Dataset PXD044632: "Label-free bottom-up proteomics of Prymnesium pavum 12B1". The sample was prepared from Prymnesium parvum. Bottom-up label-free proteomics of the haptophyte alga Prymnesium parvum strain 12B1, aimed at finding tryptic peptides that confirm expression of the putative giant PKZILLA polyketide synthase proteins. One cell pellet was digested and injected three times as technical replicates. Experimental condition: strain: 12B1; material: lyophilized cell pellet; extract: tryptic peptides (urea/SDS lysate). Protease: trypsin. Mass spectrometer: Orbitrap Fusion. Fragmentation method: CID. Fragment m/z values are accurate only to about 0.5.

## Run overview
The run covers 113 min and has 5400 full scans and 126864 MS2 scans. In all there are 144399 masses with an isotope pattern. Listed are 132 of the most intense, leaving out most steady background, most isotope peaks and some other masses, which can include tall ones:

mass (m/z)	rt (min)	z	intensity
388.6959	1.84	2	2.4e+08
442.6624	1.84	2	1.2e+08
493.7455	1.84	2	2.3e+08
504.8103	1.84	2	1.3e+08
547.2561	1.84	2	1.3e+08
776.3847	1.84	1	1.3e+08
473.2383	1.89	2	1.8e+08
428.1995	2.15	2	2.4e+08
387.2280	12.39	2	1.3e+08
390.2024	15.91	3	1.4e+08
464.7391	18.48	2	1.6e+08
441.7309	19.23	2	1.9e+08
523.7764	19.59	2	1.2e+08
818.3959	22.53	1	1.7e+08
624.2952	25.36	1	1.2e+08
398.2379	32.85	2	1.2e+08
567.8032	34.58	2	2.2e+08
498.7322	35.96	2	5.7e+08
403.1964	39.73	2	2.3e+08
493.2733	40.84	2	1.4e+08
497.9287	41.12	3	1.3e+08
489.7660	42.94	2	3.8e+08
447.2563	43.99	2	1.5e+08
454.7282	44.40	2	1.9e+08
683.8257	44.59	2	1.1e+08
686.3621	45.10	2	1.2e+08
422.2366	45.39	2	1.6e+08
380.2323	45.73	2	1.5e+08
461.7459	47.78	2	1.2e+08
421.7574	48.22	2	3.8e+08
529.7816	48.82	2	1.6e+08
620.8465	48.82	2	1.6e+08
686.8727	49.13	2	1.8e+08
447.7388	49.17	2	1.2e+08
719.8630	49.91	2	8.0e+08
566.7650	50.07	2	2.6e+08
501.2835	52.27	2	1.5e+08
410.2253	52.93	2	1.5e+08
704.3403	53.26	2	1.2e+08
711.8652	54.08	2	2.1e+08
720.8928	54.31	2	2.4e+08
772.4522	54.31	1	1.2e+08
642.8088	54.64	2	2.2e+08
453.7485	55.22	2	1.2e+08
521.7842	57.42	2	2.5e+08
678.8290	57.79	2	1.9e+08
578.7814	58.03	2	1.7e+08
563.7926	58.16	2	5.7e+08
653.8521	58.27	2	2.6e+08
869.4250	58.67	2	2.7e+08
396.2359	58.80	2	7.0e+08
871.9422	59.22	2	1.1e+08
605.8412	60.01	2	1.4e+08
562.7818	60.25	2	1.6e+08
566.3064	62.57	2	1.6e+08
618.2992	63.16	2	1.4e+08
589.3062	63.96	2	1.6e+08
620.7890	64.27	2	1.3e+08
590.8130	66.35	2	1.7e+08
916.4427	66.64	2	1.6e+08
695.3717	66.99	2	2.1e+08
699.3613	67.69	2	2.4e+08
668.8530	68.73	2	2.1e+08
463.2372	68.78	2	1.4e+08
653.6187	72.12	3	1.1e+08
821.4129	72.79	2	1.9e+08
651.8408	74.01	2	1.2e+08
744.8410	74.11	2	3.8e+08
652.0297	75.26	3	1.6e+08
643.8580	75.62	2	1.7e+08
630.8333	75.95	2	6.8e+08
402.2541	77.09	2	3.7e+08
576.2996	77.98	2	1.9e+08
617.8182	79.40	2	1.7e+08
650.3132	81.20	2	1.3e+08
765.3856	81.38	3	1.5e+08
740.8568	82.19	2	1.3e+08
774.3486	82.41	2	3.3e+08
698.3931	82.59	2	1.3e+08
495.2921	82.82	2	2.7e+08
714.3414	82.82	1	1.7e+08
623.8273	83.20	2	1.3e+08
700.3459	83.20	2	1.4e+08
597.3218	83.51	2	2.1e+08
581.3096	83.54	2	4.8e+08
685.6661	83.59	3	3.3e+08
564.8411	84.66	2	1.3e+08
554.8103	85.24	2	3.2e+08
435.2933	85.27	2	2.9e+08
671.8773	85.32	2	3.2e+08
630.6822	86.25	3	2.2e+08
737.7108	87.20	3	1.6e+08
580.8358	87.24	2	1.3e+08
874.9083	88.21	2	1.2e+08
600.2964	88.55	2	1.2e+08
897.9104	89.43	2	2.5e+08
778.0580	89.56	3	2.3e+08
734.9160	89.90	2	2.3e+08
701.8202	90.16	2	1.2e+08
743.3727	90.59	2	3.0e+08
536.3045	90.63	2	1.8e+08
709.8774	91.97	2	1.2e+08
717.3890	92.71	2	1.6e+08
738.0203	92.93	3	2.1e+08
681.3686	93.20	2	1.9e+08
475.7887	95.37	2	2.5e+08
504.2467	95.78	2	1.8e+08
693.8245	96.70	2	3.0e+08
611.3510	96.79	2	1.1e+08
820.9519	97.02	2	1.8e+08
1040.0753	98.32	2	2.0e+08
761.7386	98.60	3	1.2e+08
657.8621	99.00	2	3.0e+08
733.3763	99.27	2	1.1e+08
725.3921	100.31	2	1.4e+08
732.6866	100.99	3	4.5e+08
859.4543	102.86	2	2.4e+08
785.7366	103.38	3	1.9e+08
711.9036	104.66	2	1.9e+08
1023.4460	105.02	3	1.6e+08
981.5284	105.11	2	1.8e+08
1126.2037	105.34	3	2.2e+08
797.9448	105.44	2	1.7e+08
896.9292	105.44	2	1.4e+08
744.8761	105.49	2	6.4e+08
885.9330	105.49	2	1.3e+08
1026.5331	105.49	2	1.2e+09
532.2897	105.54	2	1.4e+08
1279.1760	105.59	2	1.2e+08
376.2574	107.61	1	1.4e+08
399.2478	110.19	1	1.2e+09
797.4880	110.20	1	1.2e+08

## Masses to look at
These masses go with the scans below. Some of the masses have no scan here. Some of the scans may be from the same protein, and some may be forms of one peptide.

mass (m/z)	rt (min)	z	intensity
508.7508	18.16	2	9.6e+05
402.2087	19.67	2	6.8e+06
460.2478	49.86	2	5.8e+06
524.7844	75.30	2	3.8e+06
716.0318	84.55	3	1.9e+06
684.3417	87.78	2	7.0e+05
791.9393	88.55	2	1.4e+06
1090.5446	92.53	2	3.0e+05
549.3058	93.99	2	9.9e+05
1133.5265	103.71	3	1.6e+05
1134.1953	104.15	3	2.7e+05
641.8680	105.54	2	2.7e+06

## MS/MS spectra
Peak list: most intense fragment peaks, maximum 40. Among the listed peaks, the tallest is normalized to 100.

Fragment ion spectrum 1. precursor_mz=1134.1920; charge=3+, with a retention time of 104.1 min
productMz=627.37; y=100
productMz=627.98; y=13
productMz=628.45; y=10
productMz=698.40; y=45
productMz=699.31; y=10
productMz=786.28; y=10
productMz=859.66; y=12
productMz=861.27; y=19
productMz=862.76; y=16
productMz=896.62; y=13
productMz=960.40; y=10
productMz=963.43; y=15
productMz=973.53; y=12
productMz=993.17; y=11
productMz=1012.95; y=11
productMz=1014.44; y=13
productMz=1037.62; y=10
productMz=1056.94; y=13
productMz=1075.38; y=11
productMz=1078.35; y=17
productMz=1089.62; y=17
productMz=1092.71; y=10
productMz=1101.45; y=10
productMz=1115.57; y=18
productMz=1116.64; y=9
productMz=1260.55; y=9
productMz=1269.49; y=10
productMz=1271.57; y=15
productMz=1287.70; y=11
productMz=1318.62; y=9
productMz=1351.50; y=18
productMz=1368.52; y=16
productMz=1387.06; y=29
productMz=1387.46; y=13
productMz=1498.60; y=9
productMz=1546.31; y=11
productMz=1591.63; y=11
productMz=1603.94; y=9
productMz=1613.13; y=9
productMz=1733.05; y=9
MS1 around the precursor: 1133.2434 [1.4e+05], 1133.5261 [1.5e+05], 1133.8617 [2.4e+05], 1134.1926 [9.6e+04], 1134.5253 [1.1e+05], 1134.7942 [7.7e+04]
Peak assignments: 627.37: y6, 698.40: y7 +A, 861.27: y8 +Y, 960.40: y9 +V, 1075.38: y10 +D, 896.62: y17^2, 1056.94: y20^2 +SSF, 1092.71: y21^2 +A, 1271.57: y24^2 +DDQ, 973.53: b10, 1287.70: b13 +DQA, 1351.50: b26^2, 1387.06: b27^2 +A, 1613.13: b32^2, 699.31: y7 isotope
Plausible peptides:
  AITVGSSEIDDQASSFSN[Deamidated]SGPC[Carbamidomethyl]LDVYAPGGQIR as its M+1 isotope [0.75]
  AITVGSSEIDDQASSFSNSGPC[Carbamidomethyl]LDVYAPGGQIR as its M+2 isotope [0.15]
The 1 Da shift has two readings: isotope or deamidation.

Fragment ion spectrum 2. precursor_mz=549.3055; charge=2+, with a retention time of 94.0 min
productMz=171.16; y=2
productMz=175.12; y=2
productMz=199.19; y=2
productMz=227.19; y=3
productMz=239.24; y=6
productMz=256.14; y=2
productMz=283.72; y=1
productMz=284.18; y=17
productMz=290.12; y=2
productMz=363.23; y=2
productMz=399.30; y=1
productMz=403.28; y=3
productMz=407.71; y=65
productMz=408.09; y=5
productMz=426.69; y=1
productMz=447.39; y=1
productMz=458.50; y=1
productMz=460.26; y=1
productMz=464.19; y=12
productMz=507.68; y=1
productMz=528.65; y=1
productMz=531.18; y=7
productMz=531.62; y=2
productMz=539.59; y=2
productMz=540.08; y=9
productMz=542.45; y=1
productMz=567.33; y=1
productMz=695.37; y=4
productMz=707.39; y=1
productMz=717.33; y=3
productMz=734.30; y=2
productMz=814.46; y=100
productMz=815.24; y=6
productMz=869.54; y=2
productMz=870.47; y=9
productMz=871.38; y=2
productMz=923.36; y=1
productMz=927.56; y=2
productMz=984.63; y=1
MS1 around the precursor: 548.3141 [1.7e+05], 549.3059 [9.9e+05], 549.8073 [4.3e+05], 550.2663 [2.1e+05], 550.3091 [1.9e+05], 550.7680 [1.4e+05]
Peak assignments: 175.12: y1 +R, 290.12: y2 +D, 403.28: y3 +L, 531.18: y4 +Q, 717.33: y5 +W, 814.46: y6 +P, 407.71: y6^2, 464.19: y7^2 +I, 284.18: b3 +LGI, 567.33: b5 +PW, 695.37: b6 +Q, 363.23: b4-18, 256.14: a3, 540.08: precursor-18^2
Plausible peptides:
  LGIPWQLDR [0.99]

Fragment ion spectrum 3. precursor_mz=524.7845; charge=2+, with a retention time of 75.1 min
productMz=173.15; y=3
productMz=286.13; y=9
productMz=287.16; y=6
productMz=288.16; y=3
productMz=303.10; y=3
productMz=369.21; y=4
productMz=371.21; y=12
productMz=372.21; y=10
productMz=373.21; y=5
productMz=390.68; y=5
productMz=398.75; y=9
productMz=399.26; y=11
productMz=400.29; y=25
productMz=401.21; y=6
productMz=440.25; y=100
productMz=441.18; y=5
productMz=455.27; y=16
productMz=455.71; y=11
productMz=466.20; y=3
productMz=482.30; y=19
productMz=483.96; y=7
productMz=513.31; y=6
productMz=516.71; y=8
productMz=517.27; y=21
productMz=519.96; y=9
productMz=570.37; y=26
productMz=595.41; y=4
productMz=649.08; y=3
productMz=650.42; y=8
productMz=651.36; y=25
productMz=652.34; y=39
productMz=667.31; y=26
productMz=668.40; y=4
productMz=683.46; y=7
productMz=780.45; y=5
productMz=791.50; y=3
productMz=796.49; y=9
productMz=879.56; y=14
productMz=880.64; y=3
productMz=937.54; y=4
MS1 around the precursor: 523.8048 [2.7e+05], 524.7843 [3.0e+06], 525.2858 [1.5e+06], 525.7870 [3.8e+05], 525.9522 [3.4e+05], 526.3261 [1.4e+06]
Peak assignments: no ion series assigned
Plausible peptides: no reliable match

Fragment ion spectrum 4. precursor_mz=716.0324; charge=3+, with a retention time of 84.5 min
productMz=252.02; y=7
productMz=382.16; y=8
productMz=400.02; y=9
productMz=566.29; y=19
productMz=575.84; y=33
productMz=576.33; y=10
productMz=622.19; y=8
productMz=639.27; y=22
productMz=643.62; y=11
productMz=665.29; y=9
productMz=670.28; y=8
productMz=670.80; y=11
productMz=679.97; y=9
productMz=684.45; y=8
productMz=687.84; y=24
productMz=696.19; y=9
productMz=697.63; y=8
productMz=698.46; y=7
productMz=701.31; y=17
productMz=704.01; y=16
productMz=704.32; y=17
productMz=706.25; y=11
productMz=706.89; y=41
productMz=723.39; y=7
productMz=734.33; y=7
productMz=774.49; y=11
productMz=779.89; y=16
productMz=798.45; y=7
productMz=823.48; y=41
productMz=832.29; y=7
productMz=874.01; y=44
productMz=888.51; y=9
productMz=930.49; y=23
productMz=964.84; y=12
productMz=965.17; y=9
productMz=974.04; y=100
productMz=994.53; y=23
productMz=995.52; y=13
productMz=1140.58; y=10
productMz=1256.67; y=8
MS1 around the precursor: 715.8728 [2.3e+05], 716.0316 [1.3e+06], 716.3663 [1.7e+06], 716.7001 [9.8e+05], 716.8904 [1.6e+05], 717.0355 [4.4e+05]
Peak assignments: 696.19: y6, 1140.58: y10, 639.27: y11^2 +H, 687.84: y12^2 +P, 723.39: y13^2 +A, 779.89: y14^2 +I, 823.48: y15^2 +S, 874.01: y16^2 +T, 930.49: y17^2 +L, 974.04: y18^2 +S, 400.02: b4, 701.31: b7 +TSI, 965.17: y18-18^2, 382.16: b4-18, 684.45: b7-17
Plausible peptides:
  AQSLTSIAPHPYALAESAYR [0.99]

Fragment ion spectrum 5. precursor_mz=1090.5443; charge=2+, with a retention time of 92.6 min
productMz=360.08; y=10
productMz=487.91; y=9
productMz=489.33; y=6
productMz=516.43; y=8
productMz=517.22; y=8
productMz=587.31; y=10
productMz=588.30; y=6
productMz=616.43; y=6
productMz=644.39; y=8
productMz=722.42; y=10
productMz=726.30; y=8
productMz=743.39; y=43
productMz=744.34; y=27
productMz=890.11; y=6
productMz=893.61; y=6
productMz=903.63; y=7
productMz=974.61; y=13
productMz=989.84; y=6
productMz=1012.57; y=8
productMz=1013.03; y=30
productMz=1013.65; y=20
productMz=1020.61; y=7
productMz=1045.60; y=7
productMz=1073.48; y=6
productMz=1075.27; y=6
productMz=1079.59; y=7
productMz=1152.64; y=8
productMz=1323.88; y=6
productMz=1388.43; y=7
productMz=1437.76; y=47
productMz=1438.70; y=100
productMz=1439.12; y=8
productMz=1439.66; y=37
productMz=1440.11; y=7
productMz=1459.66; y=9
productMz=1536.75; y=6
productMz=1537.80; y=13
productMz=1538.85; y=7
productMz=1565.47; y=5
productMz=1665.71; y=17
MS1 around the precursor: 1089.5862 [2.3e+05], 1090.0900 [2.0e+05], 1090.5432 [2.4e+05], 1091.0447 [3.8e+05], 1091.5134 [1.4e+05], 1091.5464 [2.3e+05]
Peak assignments: 360.08: y4, 893.61: y9, 1152.64: y12 +STA, 1437.76: y15 +PTS, 1536.75: y16 +V, 1012.57: y20^2, 644.39: b6, 743.39: b7 +V, 517.22: y6-17, 726.30: b7-17, 616.43: a6, 744.34: b7 isotope
Plausible peptides:
  GVPYVQVPTSSTAMIDSSVGGK [0.90]

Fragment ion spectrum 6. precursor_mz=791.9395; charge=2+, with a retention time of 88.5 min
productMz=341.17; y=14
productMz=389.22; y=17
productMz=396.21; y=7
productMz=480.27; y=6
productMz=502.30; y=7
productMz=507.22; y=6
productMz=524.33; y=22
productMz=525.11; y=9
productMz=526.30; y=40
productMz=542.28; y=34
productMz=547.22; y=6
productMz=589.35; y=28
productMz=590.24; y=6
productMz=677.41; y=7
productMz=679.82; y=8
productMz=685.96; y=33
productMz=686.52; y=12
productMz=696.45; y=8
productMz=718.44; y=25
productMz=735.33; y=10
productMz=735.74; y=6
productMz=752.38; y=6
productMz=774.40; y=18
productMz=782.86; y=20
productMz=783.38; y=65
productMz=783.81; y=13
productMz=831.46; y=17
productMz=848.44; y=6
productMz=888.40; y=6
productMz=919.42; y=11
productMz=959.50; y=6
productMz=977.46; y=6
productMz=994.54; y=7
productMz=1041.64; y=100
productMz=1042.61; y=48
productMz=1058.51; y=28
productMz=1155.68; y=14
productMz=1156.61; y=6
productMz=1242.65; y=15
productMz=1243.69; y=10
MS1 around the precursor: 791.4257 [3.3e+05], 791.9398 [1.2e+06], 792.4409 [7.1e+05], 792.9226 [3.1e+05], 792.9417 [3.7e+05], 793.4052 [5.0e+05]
Peak assignments: 389.22: y4, 502.30: y5 +L, 589.35: y6 +S, 718.44: y7 +E, 831.46: y8 +L, 1041.64: y10 +PI, 1155.68: y11 +N, 1242.65: y12 +S, 685.96: y13^2 +Q, 341.17: b3 +IVQ, 542.28: b5 +SN, 752.38: b7 +PI, 994.54: b9 +LE, 524.33: b5-18, 848.44: b8-17, 977.46: b9-17, 735.33: b7-17 or y14^2, 783.38: precursor-18^2, 590.24: y6 isotope, 1042.61: y10 isotope, 1156.61: y11 isotope, 1243.69: y12 isotope
Plausible peptides:
  IVQSNPILESLGNAK [0.99]

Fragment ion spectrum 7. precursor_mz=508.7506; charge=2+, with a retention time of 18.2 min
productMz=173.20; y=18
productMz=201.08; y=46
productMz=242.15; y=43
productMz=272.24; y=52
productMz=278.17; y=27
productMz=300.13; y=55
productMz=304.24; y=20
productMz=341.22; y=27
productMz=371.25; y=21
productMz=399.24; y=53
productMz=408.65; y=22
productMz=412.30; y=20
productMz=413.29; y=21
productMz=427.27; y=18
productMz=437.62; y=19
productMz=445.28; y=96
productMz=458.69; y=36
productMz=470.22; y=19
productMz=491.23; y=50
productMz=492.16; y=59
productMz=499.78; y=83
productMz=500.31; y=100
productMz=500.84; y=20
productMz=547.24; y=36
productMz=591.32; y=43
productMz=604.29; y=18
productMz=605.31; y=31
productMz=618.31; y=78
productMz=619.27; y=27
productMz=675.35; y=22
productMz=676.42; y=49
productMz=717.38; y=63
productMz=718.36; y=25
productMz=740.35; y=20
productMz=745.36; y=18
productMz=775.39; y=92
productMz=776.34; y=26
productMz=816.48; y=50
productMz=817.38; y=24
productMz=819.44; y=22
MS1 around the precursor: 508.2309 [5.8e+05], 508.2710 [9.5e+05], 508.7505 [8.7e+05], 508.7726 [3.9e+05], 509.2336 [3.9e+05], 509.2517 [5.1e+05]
Peak assignments: 304.24: y2 +ER, 547.24: y4 +QD, 618.31: y5 +A, 717.38: y6 +V, 816.48: y7 +V, 408.65: y7^2, 201.08: b2 +AE, 300.13: b3 +V, 399.24: b4 +V, 470.22: b5 +A, 173.20: a2, 272.24: a3, 371.25: a4, 499.78: precursor-18^2, 619.27: y5 isotope, 718.36: y6 isotope, 817.38: y7 isotope
Plausible peptides:
  AEVVAQDER [0.98]

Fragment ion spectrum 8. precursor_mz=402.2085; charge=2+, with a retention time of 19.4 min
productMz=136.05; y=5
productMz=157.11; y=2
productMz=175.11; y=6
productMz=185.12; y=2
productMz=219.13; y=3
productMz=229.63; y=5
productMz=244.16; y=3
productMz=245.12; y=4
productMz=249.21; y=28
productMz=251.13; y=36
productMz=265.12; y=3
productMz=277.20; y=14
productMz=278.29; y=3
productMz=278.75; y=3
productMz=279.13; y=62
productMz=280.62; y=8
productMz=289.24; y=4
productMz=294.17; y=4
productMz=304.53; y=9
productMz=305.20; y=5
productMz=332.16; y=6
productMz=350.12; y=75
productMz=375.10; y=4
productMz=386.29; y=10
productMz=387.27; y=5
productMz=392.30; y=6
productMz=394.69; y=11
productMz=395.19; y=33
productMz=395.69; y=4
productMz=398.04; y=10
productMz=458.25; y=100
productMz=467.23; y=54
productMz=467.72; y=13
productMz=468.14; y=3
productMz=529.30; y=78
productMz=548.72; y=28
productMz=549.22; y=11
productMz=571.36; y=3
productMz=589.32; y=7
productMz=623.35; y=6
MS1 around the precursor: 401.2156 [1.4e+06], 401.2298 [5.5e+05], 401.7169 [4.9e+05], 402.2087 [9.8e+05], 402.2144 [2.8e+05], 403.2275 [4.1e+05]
Peak assignments: no ion series assigned
Plausible peptides: unassigned

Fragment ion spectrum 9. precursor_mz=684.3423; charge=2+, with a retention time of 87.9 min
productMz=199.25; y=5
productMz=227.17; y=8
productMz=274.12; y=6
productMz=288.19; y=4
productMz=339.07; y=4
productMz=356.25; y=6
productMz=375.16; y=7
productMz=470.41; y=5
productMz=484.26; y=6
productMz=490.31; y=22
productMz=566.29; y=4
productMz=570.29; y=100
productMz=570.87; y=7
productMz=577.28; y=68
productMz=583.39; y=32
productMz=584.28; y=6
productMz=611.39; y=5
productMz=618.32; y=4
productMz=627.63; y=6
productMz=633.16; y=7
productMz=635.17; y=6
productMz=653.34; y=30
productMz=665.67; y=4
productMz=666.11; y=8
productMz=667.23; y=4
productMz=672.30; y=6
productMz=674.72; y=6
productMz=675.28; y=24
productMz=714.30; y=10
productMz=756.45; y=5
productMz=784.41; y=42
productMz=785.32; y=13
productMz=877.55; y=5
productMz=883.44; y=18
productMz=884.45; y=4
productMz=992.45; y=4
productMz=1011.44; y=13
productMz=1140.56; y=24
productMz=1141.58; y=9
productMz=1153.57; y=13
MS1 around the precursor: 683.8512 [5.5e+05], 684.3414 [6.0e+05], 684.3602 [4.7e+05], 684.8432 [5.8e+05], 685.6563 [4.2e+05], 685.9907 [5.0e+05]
Peak assignments: 288.19: y2 +IR, 375.16: y3 +S, 490.31: y4 +D, 653.34: y5 +Y, 784.41: y6 +M, 883.44: y7 +V, 1011.44: y8 +Q, 1140.56: y9 +E, 570.87: y9^2, 227.17: b2 +LI, 356.25: b3 +E, 484.26: b4 +Q, 583.39: b5 +V, 714.30: b6 +M, 877.55: b7 +Y, 992.45: b8 +D, 618.32: y10-18^2, 566.29: b5-17, 199.25: a2, 584.28: b5 isotope, 785.32: y6 isotope, 884.45: y7 isotope, 1141.58: y9 isotope
Plausible peptides:
  LIEQVMYDSIR as its M+1 isotope [0.90]

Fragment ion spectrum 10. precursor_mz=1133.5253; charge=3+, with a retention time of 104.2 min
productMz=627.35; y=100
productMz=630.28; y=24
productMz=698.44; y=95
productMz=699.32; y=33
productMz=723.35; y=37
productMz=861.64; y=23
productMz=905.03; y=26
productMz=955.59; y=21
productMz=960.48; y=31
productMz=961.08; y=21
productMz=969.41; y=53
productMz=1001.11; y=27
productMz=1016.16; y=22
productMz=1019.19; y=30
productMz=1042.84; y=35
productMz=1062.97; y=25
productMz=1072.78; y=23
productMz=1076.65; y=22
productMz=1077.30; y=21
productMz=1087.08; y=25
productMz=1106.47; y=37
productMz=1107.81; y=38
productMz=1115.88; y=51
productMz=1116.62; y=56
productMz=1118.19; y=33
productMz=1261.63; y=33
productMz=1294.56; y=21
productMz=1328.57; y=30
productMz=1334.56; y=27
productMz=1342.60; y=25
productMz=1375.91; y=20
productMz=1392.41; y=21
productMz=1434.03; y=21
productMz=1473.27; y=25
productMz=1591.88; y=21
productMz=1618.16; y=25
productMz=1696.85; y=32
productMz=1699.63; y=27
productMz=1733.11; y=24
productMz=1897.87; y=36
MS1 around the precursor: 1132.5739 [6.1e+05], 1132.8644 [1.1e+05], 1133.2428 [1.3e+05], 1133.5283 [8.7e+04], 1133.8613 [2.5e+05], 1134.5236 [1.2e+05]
Peak assignments: 627.35: y6, 698.44: y7 +A, 861.64: y8 +Y, 960.48: y9 +V, 723.35: y13^2, 969.41: y18^2, 1392.41: y26^2, 1106.47: b22^2, 955.59: b10-18, 699.32: y7 isotope
Plausible peptides:
  AITVGSSEIDDQASSFSNSGPC[Carbamidomethyl]LDVYAPGGQIR [0.60]
  other [0.40]

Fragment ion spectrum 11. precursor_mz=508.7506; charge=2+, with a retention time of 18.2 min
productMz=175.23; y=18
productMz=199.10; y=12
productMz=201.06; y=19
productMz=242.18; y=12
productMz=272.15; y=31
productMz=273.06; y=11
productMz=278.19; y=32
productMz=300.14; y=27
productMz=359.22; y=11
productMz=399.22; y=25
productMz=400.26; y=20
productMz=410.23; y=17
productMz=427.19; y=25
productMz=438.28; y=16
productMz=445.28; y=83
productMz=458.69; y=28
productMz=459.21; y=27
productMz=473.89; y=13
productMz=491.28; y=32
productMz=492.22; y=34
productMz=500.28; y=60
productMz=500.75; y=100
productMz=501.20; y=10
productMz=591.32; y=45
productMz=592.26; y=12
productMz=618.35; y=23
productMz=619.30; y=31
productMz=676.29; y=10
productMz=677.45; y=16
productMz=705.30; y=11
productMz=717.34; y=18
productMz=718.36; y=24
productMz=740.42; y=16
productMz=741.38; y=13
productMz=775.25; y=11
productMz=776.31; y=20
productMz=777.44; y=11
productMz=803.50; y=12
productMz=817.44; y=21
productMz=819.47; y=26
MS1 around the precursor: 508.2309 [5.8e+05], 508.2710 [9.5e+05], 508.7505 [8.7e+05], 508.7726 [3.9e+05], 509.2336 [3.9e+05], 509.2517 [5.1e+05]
The same precursor as scan 7 and at about the same time. The peaks in common include that scan's b2, b3, b4, y5 and y6.
Peak assignments: 175.23: y1 +R, 618.35: y5, 717.34: y6 +V, 359.22: y6^2, 201.06: b2 +AE, 300.14: b3 +V, 399.22: b4 +V, 272.15: a3
Plausible peptides:
  AEVVAQDER [0.95]

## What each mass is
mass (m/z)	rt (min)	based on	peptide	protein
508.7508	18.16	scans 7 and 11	AEVVAQDER	3-dehydroquinate synthase (A0AB34JDK8)
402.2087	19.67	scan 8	unknown	-
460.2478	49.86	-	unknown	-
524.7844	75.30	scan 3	unknown	-
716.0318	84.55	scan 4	AQSLTSIAPHPYALAESAYR	Myosin motor domain-containing protein (A0AB34IVI2)
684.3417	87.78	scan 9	LIEQVMYDSIR as its M+1 isotope	3-dehydroquinate synthase (A0AB34JDK8)
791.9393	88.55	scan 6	IVQSNPILESLGNAK	Myosin motor domain-containing protein (A0AB34IVI2)
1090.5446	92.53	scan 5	GVPYVQVPTSSTAMIDSSVGGK	3-dehydroquinate synthase (A0AB34JDK8)
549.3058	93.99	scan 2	LGIPWQLDR	3-dehydroquinate synthase (A0AB34JDK8)
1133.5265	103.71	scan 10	AITVGSSEIDDQASSFSNSGPC[Carbamidomethyl]LDVYAPGGQIR (uncertain)	Subtilisin (A0AB34JSH1), if the peptide is right
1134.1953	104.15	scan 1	AITVGSSEIDDQASSFSN[Deamidated]SGPC[Carbamidomethyl]LDVYAPGGQIR as its M+1 isotope (uncertain)	Subtilisin (A0AB34JSH1)
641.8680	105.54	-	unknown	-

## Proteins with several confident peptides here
- Scans 2, 5, 7, 9 and 11: 4 peptides of 3-dehydroquinate synthase (AB1Y20_023263, A0AB34JDK8). These scans cover residues 161-182, 254-264, 267-275 and 321-329 of its 430 residues.
- Scans 4 and 6: 2 peptides of Myosin motor domain-containing protein (AB1Y20_007233, A0AB34IVI2). These scans cover residues 317-336 and 391-405 of its 1535 residues.